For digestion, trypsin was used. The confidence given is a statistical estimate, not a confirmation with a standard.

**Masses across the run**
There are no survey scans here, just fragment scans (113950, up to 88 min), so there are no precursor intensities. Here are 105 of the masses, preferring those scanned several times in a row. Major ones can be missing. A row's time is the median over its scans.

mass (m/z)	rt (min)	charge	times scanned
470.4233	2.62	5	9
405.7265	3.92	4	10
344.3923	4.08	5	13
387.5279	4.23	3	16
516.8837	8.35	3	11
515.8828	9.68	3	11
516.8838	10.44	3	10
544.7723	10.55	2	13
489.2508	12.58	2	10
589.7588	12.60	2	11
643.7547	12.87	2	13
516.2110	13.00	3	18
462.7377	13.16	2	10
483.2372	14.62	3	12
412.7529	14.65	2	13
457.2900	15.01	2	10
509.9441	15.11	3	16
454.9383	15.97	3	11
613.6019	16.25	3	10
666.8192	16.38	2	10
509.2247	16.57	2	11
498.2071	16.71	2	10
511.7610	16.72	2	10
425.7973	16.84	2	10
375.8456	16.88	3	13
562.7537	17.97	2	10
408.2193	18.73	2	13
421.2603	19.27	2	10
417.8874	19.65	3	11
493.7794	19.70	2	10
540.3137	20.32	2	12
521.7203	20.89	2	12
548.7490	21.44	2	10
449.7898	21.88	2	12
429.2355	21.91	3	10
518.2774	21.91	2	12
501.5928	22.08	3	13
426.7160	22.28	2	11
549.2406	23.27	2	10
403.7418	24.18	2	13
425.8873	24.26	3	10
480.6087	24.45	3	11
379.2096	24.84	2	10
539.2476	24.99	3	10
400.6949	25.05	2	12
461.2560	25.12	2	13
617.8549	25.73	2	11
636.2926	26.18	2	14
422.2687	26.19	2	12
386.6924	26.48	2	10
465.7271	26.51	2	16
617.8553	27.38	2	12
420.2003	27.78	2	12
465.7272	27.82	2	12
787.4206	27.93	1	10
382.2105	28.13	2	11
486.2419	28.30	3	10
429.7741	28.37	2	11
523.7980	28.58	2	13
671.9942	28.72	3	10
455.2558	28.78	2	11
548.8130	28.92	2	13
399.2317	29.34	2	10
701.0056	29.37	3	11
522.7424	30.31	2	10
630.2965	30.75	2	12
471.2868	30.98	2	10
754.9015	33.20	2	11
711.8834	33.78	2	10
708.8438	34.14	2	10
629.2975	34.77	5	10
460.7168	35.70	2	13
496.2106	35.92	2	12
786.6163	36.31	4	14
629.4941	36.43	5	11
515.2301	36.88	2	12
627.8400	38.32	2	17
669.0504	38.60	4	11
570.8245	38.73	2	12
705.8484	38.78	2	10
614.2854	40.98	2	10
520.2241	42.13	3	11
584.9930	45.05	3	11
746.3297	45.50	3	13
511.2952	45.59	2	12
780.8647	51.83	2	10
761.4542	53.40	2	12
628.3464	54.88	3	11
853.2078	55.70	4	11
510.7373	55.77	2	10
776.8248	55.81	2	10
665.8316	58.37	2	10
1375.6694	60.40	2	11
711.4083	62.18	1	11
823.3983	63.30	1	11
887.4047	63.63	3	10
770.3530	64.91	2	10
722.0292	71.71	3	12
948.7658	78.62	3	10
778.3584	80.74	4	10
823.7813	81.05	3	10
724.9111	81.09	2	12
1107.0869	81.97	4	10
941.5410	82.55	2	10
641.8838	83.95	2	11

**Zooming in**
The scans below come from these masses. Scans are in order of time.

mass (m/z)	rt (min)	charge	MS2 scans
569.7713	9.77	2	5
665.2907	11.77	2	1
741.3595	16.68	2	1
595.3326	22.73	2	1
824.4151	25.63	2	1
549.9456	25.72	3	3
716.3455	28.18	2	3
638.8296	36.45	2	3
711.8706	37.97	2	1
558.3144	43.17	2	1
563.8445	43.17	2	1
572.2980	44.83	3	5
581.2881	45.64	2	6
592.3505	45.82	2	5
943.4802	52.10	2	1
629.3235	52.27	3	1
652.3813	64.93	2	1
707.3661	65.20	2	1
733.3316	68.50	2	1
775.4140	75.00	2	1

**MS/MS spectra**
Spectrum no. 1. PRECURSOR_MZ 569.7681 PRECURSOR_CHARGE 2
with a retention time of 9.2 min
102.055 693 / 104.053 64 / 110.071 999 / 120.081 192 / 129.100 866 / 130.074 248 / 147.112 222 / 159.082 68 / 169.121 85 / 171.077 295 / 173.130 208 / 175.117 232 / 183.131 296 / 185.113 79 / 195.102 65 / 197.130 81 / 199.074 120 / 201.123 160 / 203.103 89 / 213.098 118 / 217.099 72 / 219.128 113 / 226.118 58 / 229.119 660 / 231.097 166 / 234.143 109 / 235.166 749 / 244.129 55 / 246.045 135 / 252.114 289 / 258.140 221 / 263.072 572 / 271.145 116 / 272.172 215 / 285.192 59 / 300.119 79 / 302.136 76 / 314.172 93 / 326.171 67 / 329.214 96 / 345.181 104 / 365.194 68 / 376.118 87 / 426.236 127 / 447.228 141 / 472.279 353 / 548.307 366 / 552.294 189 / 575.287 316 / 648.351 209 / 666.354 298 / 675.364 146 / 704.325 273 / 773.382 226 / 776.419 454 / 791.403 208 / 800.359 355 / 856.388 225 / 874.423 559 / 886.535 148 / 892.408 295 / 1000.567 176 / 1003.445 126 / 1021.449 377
Candidate sequences: not identified

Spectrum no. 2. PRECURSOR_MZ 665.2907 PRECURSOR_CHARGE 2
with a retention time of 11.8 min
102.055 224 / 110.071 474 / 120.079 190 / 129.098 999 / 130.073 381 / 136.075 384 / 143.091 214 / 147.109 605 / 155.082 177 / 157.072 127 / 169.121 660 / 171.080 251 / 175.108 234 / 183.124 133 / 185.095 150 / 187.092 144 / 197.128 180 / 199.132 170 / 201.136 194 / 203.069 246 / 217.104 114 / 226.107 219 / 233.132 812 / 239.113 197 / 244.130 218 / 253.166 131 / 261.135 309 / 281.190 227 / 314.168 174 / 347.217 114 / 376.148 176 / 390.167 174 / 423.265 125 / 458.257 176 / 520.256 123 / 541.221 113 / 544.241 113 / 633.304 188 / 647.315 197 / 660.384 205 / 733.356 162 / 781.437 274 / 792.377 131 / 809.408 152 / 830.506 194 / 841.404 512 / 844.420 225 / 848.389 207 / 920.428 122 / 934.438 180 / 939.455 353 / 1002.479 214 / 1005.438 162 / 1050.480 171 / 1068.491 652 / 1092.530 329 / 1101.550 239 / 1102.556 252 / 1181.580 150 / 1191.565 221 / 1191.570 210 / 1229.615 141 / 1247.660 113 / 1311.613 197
Candidate sequences: not identified

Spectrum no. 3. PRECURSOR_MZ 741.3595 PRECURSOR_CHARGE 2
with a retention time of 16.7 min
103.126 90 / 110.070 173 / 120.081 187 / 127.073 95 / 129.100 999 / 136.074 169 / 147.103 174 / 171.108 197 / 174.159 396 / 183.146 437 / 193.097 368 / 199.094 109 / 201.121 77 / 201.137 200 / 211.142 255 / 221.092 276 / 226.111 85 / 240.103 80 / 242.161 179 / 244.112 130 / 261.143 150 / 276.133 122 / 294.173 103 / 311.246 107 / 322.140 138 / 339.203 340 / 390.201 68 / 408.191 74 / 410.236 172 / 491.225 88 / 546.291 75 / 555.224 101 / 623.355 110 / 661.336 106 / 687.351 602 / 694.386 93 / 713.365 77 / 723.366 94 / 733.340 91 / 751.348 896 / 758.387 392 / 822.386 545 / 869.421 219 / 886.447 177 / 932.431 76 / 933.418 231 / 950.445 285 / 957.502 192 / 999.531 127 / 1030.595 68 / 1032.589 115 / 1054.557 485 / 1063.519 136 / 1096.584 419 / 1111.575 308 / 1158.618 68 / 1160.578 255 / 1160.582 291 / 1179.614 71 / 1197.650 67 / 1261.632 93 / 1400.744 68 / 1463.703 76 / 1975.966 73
Candidate sequences:
* GYTPLQAPVM[Oxidation]M[Oxidation]NK, probability 99%
What each peak is: imm(Y) = 136.074; a2+ = 193.097; b2+ = 221.092; b3+ = 322.140; PLQ internal = 339.203; y3+ = 408.191; y4-CH4SO+ = 491.225; y4+ = 555.224; y6-CH4SO+ = 687.351; b7-H2O+ = 713.365; y6+ = 751.348; y7-CH4SO+ = 758.387; y7+ = 822.386; y8-CH4SO+ = 886.447; y8-NH3+ = 933.418; y8+ = 950.445; y9-CH4SO+ = 999.531; y9+ = 1063.519; y10-CH4SO+ = 1096.584; y10+ = 1160.582; y11+ = 1261.632

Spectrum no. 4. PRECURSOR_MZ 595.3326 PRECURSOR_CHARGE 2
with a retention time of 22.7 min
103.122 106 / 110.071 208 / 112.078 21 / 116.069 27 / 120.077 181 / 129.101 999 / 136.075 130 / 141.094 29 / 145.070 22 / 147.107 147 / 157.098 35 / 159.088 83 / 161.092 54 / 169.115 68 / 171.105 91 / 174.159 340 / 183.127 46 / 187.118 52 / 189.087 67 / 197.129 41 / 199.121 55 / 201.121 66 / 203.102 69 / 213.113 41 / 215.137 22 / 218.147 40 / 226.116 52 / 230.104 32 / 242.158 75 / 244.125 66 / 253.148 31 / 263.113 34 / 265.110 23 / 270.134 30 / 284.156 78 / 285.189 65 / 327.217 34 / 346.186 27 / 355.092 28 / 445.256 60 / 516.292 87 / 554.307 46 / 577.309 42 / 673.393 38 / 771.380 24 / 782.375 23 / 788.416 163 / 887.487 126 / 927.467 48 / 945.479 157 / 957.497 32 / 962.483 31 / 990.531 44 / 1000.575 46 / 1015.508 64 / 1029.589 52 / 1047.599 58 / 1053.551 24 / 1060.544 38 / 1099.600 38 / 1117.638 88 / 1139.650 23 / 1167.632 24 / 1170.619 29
Candidate sequences:
* TSLVDNEAVLK at M+1, probability 75%
What each peak is: a2+ = 161.092; b2+ = 189.087; b3-H2O+ = 284.156; y6+ = 673.393; y7-NH3+ = 771.380; y7+ = 788.416; y8+ = 887.487; y9+ = 1000.575

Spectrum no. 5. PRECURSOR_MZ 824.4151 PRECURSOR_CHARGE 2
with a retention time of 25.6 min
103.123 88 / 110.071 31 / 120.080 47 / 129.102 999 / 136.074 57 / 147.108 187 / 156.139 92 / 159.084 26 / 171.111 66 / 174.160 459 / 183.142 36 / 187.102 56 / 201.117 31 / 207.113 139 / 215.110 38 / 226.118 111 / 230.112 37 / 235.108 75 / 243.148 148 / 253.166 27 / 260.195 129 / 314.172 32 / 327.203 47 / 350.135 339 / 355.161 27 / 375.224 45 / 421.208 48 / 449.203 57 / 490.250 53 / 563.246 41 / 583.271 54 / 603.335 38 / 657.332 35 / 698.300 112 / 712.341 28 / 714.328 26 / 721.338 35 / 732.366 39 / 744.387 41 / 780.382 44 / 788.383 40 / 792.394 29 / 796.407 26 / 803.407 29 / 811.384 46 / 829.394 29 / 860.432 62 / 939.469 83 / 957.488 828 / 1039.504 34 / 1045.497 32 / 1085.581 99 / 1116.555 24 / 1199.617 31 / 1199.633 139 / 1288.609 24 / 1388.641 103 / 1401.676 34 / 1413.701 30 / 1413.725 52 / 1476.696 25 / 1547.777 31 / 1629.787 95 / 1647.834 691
Candidate sequences:
* SFDVNKPGAEIDDLK, probability 99%
What each peak is: imm(F) = 120.080; y1-H2O+ = 129.102; a2+ = 207.113; PGA internal = 226.118; b2+ = 235.108; y2+ = 260.195; AEI internal = 314.172; b3+ = 350.135; PGAE internal = 355.161; y3+ = 375.224; a4+ = 421.208; b4+ = 449.203; y4+ = 490.250; b5+ = 563.246; PGAEID internal = 583.271; y5+ = 603.335; b7+ = 788.383; y7+ = 803.407; y8+ = 860.432; y9-H2O+ = 939.469; y9+ = 957.488; b10+ = 1045.497; y10+ = 1085.581; y11+ = 1199.633; b13+ = 1388.641; y13+ = 1413.725

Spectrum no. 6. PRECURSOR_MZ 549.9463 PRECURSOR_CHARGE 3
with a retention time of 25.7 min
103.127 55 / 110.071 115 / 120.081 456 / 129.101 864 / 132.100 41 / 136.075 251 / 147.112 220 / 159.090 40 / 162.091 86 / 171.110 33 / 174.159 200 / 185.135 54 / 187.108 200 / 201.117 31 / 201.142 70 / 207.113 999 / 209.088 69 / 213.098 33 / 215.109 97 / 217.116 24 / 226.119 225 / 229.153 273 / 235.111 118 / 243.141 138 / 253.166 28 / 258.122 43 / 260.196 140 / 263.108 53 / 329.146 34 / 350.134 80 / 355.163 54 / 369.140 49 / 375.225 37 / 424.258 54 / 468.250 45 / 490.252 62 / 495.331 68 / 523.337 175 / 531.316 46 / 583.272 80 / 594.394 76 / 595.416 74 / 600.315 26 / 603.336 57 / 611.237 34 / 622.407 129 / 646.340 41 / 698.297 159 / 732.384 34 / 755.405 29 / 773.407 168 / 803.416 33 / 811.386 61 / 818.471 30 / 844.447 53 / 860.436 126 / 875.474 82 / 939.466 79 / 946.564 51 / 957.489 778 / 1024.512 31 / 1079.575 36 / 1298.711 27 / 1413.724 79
The same neutral mass as scan 5, at another charge and at about the same time. Recurring here: scan 5's y2+, y3+, y4+, y5+, y7+, y8+, y9+ and y13+.
Candidate sequences:
* SFDVNKPGAEIDDLK, probability 99%
What each peak is: imm(F) = 120.081; y1-H2O+ = 129.101; y1+ = 147.112; a2+ = 207.113; PGA internal = 226.119; b2+ = 235.111; y2+ = 260.196; DVN internal = 329.146; b3+ = 350.134; PGAE internal = 355.163; y3+ = 375.225; y4+ = 490.252; PGAEID internal = 583.272; y11++ = 600.315; y5+ = 603.336; y6+ = 732.384; y7+ = 803.416; y8+ = 860.436; y9+ = 957.489; y12+ = 1298.711; y13+ = 1413.724

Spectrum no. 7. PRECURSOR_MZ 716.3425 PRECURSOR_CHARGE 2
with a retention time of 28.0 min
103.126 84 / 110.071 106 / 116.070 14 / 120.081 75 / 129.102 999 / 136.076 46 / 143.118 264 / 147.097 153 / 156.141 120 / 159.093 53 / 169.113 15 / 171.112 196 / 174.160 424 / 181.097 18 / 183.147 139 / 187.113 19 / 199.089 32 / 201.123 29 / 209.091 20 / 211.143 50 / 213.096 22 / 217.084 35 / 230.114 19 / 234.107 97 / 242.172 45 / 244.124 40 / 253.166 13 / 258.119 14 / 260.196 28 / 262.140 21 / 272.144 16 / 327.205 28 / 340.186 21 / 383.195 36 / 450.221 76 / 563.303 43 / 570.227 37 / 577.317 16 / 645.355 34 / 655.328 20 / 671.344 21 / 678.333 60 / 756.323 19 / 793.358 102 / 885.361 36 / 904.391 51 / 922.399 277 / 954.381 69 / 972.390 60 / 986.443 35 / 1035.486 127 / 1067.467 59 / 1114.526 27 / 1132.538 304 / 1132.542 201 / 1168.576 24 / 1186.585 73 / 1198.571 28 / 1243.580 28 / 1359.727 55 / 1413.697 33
Candidate sequences:
* GLEPIEDDISTDK, probability 90%
What each peak is: y1-H2O+ = 129.102; a2+ = 143.118; b2+ = 171.112; y2+ = 262.140; LEP internal = 340.186; y4+ = 450.221; y5+ = 563.303; y6+ = 678.333; y7+ = 793.358; y8-H2O+ = 904.391; y8+ = 922.399; y9+ = 1035.486; y10-H2O+ = 1114.526; y10+ = 1132.538; y11-H2O+ = 1243.580

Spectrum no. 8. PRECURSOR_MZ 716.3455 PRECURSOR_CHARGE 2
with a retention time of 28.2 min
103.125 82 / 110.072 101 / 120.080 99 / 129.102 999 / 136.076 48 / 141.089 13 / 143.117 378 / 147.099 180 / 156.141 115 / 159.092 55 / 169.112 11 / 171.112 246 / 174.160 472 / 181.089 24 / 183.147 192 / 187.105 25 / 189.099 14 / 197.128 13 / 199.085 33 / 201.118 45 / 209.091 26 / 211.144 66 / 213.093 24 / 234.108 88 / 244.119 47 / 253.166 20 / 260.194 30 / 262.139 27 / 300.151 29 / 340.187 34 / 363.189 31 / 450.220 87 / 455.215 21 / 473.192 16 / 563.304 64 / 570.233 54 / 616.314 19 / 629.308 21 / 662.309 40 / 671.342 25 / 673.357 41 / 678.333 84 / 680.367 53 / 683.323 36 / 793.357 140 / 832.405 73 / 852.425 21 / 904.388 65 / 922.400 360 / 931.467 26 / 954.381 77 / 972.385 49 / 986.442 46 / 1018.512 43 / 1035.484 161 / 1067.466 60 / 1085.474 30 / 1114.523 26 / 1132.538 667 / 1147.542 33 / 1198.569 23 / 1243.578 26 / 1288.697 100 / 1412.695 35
The same precursor as scan 7 and at about the same time. The peaks in common include that scan's y2+, y4+, y5+, y6+, y7+, y8+, y9+ and y10+.
Candidate sequences:
* GLEPIEDDISTDK, probability 99%
What each peak is: y1-H2O+ = 129.102; a2+ = 143.117; b2+ = 171.112; y2+ = 262.139; LEP internal = 340.187; y3+ = 363.189; y4+ = 450.220; PIED internal = 455.215; IEDD internal = 473.192; y5+ = 563.304; y6+ = 678.333; PIEDDI internal = 683.323; y7+ = 793.357; y8-H2O+ = 904.388; y8+ = 922.400; y9+ = 1035.484; y10-H2O+ = 1114.523; y10+ = 1132.538; y11-H2O+ = 1243.578

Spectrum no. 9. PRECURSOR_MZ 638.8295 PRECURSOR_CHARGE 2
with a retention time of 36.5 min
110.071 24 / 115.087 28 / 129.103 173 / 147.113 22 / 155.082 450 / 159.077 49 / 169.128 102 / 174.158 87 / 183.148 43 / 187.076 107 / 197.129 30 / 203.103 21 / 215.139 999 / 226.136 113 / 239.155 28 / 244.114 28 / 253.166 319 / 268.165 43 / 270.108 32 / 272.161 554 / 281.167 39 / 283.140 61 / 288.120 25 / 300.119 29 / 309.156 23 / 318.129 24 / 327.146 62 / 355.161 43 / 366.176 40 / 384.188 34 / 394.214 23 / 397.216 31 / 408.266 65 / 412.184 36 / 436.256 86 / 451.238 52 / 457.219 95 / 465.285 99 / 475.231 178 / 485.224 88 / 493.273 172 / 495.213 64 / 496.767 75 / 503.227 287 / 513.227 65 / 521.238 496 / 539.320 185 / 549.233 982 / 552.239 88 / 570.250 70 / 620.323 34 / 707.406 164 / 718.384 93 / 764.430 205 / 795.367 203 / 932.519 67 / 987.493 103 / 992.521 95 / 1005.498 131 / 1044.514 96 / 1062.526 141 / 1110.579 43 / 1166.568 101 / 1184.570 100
Candidate sequences:
* GETGPAGPAGPIGPV, probability 99%
What each peak is: a2+ = 159.077; y2-H2O+ = 197.129; y2+ = 215.139; GPI internal = 268.165; b3-H2O+ = 270.108; y3+ = 272.161; GPAG internal = 283.140; b3+ = 288.120; PAGPI internal = 436.256; PAGPIG internal = 493.273; b6-H2O+ = 495.213; b6+ = 513.227; y6+ = 539.320; b7-H2O+ = 552.239; b7+ = 570.250; y8+ = 707.406; y9+ = 764.430; b10+ = 795.367; y11+ = 932.519; b12-H2O+ = 987.493; b12+ = 1005.498; b13-H2O+ = 1044.514; b13+ = 1062.526

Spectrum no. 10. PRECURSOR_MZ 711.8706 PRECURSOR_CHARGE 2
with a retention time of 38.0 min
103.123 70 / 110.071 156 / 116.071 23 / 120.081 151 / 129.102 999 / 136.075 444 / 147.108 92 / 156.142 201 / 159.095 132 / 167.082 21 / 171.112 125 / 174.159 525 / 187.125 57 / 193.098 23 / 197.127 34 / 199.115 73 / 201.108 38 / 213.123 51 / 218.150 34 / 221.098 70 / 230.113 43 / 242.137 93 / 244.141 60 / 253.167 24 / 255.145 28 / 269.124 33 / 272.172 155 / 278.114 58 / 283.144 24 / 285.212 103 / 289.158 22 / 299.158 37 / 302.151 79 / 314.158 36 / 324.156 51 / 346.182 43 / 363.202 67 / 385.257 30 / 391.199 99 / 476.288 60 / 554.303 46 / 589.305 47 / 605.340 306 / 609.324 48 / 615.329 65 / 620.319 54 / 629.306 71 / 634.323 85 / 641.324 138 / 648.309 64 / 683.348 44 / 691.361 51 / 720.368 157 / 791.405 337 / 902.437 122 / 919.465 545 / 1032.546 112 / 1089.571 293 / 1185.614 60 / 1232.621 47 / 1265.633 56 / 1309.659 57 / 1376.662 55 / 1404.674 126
Candidate sequences:
* LGYGIQADGYIPR, probability 99%
What each peak is: imm(Y) = 136.075; b2+ = 171.112; y2-NH3+ = 255.145; y2+ = 272.172; GYG internal = 278.114; a4+ = 363.202; y3+ = 385.257; b4+ = 391.199; y5+ = 605.340; y6+ = 720.368; y7+ = 791.405; y8-NH3+ = 902.437; y8+ = 919.465; y9+ = 1032.546; y10+ = 1089.571; y12+ = 1309.659

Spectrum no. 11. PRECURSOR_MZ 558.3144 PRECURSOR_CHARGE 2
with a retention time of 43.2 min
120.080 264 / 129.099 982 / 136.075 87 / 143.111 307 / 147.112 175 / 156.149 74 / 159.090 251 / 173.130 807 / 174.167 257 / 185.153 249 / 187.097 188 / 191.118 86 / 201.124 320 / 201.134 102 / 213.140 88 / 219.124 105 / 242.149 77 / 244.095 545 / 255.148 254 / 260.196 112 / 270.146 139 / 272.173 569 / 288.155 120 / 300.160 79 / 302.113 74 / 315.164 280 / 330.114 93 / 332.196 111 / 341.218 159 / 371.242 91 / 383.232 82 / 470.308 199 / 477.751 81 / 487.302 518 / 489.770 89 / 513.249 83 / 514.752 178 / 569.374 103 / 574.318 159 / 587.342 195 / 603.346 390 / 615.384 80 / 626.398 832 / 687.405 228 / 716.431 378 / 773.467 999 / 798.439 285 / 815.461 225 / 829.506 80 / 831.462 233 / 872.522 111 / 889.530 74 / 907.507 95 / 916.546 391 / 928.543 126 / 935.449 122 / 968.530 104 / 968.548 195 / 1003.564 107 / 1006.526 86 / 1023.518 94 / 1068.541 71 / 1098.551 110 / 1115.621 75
Candidate sequences:
* AGDVFGVVVPR, probability 99%
What each peak is: imm(F) = 120.080; b3+ = 244.095; y2-NH3+ = 255.148; y2+ = 272.173; y3+ = 371.242; y4+ = 470.308; y5+ = 569.374; y6+ = 626.398; y7+ = 773.467; y8+ = 872.522; prec+ = 1115.621

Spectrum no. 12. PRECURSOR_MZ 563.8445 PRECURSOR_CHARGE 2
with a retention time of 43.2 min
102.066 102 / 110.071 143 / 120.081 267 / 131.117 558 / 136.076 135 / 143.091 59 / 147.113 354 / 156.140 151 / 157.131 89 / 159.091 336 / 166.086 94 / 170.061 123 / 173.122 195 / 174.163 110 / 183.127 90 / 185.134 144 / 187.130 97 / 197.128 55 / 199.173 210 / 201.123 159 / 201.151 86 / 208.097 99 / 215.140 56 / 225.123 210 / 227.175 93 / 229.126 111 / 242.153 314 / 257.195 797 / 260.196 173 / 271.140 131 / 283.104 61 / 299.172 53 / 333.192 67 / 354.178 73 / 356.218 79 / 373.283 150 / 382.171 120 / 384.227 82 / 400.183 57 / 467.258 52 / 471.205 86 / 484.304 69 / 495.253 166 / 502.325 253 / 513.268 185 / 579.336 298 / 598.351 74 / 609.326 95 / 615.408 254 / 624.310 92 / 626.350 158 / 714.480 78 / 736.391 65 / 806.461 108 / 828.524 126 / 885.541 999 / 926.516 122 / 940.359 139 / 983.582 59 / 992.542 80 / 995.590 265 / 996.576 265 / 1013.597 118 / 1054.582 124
Candidate sequences:
* LQGNVIEILK, probability 99%
What each peak is: y1+ = 147.113; b2-NH3+ = 225.123; b2+ = 242.153; y2+ = 260.196; GNV internal = 271.140; b3+ = 299.172; IEI internal = 356.218; y3+ = 373.283; GNVI internal = 384.227; b5-NH3+ = 495.253; y4+ = 502.325; y5+ = 615.408; y6+ = 714.480; b7-H2O+ = 736.391; y7+ = 828.524; y8+ = 885.541; y9-H2O+ = 995.590; y9-NH3+ = 996.576; y9+ = 1013.597

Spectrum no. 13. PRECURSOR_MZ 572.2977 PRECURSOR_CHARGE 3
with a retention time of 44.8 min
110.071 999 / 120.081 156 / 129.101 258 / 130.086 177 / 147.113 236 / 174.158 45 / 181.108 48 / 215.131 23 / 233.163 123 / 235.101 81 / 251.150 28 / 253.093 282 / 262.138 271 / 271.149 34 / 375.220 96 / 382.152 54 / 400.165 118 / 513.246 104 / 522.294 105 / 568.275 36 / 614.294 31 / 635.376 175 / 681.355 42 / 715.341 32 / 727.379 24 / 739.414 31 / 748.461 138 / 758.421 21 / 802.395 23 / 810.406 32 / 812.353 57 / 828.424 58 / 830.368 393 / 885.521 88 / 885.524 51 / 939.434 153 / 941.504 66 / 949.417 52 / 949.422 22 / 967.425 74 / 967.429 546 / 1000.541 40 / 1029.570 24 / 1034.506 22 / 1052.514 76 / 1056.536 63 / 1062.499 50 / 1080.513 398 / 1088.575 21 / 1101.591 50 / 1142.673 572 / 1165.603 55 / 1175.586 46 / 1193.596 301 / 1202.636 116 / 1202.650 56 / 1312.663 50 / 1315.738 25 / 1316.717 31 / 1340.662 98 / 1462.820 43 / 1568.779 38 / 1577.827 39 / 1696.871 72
Candidate sequences:
* HDFITTDHLLFIDK, probability 99%
What each peak is: imm(H) = 110.071; imm(F) = 120.081; y1-H2O+ = 129.101; y1-NH3+ = 130.086; y1+ = 147.113; HL internal = 251.150; b2+ = 253.093; y2+ = 262.138; y3+ = 375.220; b3-H2O+ = 382.152; b3+ = 400.165; b4+ = 513.246; y4+ = 522.294; b5+ = 614.294; y5+ = 635.376; b6+ = 715.341; b12++ = 727.379; y6+ = 748.461; b7-H2O+ = 812.353; b7+ = 830.368; y7+ = 885.521; a8+ = 939.434; b8-H2O+ = 949.417; b8+ = 967.429; y8+ = 1000.541; a9+ = 1052.514; b9-H2O+ = 1062.499; b9+ = 1080.513; y9+ = 1101.591; a10+ = 1165.603; b10-H2O+ = 1175.586; b10+ = 1193.596; y10+ = 1202.636; a11+ = 1312.663; y11+ = 1315.738; b11+ = 1340.662; b13+ = 1568.779; y13+ = 1577.827

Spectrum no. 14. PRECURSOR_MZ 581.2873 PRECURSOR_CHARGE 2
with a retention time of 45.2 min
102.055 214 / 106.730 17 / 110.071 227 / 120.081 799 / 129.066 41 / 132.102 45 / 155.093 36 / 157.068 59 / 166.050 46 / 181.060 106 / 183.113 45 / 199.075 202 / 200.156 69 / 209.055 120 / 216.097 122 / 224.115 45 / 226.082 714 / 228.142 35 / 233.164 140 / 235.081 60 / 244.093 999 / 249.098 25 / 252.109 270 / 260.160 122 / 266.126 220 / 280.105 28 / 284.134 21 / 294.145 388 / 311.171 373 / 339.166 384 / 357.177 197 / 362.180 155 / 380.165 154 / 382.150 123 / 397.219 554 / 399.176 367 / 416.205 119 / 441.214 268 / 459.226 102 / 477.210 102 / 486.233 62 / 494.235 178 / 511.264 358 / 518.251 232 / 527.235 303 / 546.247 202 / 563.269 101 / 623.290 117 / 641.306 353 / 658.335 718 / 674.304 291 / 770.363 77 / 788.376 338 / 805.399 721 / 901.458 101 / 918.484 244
Candidate sequences:
* ENLFFNHQL, probability 99%
What each peak is: a1+ = 102.055; imm(H) = 110.071; imm(F) = 120.081; y1+ = 132.102; a2+ = 216.097; NH-CO internal = 224.115; b2-H2O+ = 226.082; b2+ = 244.093; NH internal = 252.109; y2+ = 260.160; HQ internal = 266.126; b3-H2O+ = 339.166; b3+ = 357.177; y3+ = 397.219; FNH internal = 399.176; b4-H2O+ = 486.233; y4-NH3+ = 494.235; y4+ = 511.264; FNHQ internal = 527.235; FFNH internal = 546.247; y5-NH3+ = 641.306; y5+ = 658.335; y6-NH3+ = 788.376; y6+ = 805.399; y7-NH3+ = 901.458; y7+ = 918.484

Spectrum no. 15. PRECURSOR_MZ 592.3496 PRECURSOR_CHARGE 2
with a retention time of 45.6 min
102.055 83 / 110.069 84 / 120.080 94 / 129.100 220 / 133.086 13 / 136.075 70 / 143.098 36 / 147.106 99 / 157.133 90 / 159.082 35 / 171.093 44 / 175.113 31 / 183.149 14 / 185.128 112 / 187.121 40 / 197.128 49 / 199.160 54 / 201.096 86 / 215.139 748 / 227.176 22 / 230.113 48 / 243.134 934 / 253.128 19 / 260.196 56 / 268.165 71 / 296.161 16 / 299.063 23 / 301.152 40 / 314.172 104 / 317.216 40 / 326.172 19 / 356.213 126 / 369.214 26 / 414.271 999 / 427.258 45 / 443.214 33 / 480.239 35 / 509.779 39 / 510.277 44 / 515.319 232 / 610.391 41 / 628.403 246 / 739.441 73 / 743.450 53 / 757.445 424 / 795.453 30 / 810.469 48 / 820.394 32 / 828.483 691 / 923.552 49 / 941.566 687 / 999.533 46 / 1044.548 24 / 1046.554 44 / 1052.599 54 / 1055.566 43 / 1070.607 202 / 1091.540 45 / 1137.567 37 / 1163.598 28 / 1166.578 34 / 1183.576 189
Candidate sequences:
* IELAELTPGLK, probability 99%
What each peak is: imm(E) = 102.055; LA-CO internal = 157.133; LA internal = 185.128; a2+ = 215.139; b2+ = 243.134; y2+ = 260.196; PGL internal = 268.165; ELA-H2O internal = 296.161; ELA internal = 314.172; y3+ = 317.216; LTPG internal = 369.214; y4+ = 414.271; b4+ = 427.258; ELAE internal = 443.214; y5+ = 515.319; y6-H2O+ = 610.391; y6+ = 628.403; y7-H2O+ = 739.441; y7+ = 757.445; y8-H2O+ = 810.469; y8+ = 828.483; y9-H2O+ = 923.552; y9+ = 941.566; y10-H2O+ = 1052.599; y10+ = 1070.607

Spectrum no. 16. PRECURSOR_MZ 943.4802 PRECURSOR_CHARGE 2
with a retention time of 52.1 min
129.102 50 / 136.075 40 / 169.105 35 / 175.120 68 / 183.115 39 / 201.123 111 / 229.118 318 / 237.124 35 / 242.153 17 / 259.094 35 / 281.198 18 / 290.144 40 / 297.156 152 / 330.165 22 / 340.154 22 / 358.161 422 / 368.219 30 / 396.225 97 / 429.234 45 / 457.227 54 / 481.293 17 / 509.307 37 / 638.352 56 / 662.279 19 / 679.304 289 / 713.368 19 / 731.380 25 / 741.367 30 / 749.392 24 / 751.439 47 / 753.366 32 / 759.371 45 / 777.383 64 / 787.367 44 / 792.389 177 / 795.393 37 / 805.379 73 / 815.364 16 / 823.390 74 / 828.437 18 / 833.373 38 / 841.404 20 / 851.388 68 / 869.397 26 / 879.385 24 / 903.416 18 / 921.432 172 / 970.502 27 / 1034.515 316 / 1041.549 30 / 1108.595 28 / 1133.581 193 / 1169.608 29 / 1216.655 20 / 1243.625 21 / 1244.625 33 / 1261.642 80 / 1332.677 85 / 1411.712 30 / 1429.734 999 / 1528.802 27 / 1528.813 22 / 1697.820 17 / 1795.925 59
Candidate sequences:
* VEEVPAQVLELPYEDR, probability 99%
What each peak is: imm(Y) = 136.075; y1+ = 175.120; a2+ = 201.123; b2+ = 229.118; EE internal = 259.094; y2+ = 290.144; PAQ internal = 297.156; a3+ = 330.165; b3-H2O+ = 340.154; b3+ = 358.161; VPAQ internal = 396.225; a4+ = 429.234; b4+ = 457.227; PAQVL internal = 509.307; PAQVLE internal = 638.352; y5-NH3+ = 662.279; y5+ = 679.304; y6+ = 792.389; y7-H2O+ = 903.416; y7+ = 921.432; y8+ = 1034.515; y9+ = 1133.581; y10-H2O+ = 1243.625; y10-NH3+ = 1244.625; y10+ = 1261.642; y11+ = 1332.677; y12-H2O+ = 1411.712; y12+ = 1429.734; y13+ = 1528.802

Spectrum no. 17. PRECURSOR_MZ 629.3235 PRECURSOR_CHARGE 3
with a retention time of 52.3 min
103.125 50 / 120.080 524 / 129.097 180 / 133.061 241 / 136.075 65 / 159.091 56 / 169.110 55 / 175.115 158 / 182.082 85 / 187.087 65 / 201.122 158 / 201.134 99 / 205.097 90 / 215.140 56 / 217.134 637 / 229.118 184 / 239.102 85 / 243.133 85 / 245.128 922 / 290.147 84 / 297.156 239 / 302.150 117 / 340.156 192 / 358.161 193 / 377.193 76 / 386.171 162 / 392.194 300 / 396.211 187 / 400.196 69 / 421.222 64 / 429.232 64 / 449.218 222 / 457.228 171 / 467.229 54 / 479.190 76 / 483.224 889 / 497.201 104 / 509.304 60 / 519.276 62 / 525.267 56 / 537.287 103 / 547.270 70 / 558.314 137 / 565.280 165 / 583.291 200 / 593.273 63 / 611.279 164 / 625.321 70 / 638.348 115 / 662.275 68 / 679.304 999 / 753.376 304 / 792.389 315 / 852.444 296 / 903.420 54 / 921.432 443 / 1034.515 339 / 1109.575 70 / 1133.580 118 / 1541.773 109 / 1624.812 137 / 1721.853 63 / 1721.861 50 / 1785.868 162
Same neutral mass as scan 16, in a different charge state and at about the same time. The peaks in common include scan 16's b3+, b4+, y2+, y5+, y6+, y7+, y8+ and y9+.
Candidate sequences:
* VEEVPAQVLELPYEDR, probability 99%
What each peak is: imm(Y) = 136.075; a2+ = 201.122; b2+ = 229.118; y2+ = 290.147; PAQ internal = 297.156; y5++ = 340.156; b3+ = 358.161; a4+ = 429.232; b4+ = 457.228; PAQVL internal = 509.304; b6+ = 625.321; PAQVLE internal = 638.348; y5-NH3+ = 662.275; y5+ = 679.304; b7+ = 753.376; y6+ = 792.389; b8+ = 852.444; y7-H2O+ = 903.420; y7+ = 921.432; y8+ = 1034.515; y9+ = 1133.580

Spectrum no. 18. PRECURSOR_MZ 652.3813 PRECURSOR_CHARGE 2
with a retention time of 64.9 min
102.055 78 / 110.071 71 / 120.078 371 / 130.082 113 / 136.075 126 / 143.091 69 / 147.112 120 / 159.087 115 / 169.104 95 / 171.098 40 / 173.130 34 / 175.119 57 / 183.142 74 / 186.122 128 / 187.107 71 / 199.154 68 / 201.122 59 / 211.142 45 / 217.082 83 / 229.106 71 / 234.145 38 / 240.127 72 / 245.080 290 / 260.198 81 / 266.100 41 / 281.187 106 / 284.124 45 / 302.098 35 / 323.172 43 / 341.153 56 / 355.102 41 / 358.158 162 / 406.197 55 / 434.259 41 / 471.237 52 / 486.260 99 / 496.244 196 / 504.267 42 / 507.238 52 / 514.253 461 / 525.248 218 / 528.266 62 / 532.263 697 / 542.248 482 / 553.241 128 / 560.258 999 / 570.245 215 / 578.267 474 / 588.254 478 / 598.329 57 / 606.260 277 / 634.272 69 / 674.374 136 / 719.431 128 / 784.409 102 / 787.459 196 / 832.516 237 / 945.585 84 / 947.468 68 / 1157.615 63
Candidate sequences:
* DELIIATISSLK at M+1, probability 90%
What each peak is: imm(E) = 102.055; y1+ = 147.112; a2+ = 217.082; b2+ = 245.080; y2+ = 260.198; b3+ = 358.158; y4+ = 434.259; b4+ = 471.237; y7+ = 719.431; y8+ = 832.516; y9+ = 945.585

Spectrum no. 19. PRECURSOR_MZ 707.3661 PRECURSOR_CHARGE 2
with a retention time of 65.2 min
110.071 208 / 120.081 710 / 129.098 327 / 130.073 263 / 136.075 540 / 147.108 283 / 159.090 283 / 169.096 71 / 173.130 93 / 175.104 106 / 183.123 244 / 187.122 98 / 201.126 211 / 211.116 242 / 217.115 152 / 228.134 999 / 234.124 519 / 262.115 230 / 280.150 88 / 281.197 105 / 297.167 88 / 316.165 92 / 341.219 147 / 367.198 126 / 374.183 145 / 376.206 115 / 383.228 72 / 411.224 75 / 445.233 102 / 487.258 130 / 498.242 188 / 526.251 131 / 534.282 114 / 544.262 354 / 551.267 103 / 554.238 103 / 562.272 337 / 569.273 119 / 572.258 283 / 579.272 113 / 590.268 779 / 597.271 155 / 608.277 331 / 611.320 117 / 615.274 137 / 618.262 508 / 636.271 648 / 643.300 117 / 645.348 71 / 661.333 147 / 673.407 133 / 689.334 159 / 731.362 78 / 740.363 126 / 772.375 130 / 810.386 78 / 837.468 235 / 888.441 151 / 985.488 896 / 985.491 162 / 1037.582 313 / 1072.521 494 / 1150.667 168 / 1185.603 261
Candidate sequences:
* LNLSPFELMGYK at M+2, probability 70%
What each peak is: imm(F) = 120.081; imm(Y) = 136.075; b2+ = 228.134; b3+ = 341.219; y3+ = 367.198; b4-NH3+ = 411.224; PFEL internal = 487.258; y4+ = 498.242; y5+ = 611.320; y6+ = 740.363

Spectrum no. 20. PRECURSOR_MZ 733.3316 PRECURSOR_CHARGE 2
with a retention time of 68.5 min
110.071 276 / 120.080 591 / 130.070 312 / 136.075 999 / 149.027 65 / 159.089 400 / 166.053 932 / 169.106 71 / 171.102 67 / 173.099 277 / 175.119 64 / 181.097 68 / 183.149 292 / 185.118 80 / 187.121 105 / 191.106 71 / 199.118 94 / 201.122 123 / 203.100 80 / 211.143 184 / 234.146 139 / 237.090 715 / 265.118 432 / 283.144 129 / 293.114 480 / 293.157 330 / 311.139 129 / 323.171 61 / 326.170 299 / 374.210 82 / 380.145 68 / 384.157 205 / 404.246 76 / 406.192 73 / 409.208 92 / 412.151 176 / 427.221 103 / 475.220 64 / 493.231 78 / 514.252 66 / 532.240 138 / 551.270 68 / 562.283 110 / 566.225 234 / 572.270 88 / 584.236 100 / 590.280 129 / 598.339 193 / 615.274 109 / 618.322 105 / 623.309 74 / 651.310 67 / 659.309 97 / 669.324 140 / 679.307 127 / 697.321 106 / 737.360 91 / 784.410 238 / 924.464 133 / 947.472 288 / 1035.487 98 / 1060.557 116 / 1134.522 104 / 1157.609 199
Candidate sequences:
* YELSPLDTYFAM[Oxidation], probability 99%
What each peak is: imm(F) = 120.080; imm(Y) = 136.075; y1+ = 166.053; y2+ = 237.090; a2+ = 265.118; b2+ = 293.114; PLD internal = 326.170; DTY internal = 380.145; y3+ = 384.157; b3+ = 406.192; ELSP internal = 427.221; b4-H2O+ = 475.220; b4+ = 493.231; a5+ = 562.283; b5-H2O+ = 572.270; b5+ = 590.280

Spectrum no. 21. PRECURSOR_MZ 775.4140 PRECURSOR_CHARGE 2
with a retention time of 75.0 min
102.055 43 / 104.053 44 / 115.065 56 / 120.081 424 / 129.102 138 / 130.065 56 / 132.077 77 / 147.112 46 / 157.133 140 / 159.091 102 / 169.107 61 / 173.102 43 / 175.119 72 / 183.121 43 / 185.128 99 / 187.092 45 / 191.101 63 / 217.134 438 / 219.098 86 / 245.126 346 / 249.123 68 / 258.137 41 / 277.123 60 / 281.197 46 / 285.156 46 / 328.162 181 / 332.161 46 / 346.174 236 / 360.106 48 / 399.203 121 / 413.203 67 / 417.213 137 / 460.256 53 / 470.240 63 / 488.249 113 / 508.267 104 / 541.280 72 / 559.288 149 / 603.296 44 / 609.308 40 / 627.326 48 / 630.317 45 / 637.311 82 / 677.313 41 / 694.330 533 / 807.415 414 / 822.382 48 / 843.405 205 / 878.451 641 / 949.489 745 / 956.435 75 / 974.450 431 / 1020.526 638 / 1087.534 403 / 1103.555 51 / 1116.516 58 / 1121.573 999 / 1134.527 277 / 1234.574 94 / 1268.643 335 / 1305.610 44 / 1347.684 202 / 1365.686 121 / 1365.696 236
Candidate sequences:
* IAPFTAAAIGEWFR, probability 99%
What each peak is: imm(E) = 102.055; imm(F) = 120.081; a2+ = 157.133; imm(W) = 159.091; y1+ = 175.119; b2+ = 185.128; PF-CO internal = 217.134; PF internal = 245.126; FT internal = 249.123; PFT internal = 346.174; APFT internal = 417.213; PFTAA internal = 488.249; y3+ = 508.267; PFTAAA internal = 559.288; y4+ = 637.311; y5+ = 694.330; y6+ = 807.415; y7+ = 878.451; y8+ = 949.489; y9+ = 1020.526; y10-H2O+ = 1103.555; y10+ = 1121.573; y11+ = 1268.643; y12-H2O+ = 1347.684; y12+ = 1365.696

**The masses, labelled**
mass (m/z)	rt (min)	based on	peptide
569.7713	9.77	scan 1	unlabelled
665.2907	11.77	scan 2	unlabelled
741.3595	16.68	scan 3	GYTPLQAPVM[Oxidation]M[Oxidation]NK
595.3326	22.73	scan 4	TSLVDNEAVLK at M+1 (uncertain)
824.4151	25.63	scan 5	SFDVNKPGAEIDDLK
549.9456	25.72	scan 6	SFDVNKPGAEIDDLK
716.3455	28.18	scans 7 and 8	GLEPIEDDISTDK
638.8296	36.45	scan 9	GETGPAGPAGPIGPV
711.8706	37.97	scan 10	LGYGIQADGYIPR
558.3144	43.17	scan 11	AGDVFGVVVPR
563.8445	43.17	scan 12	LQGNVIEILK
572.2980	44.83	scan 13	HDFITTDHLLFIDK
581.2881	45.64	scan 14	ENLFFNHQL
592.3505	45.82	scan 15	IELAELTPGLK
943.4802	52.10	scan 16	VEEVPAQVLELPYEDR
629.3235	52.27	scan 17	VEEVPAQVLELPYEDR
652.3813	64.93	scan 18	DELIIATISSLK at M+1
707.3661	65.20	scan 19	LNLSPFELMGYK at M+2 (uncertain)
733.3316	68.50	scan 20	YELSPLDTYFAM[Oxidation]
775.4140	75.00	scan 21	IAPFTAAAIGEWFR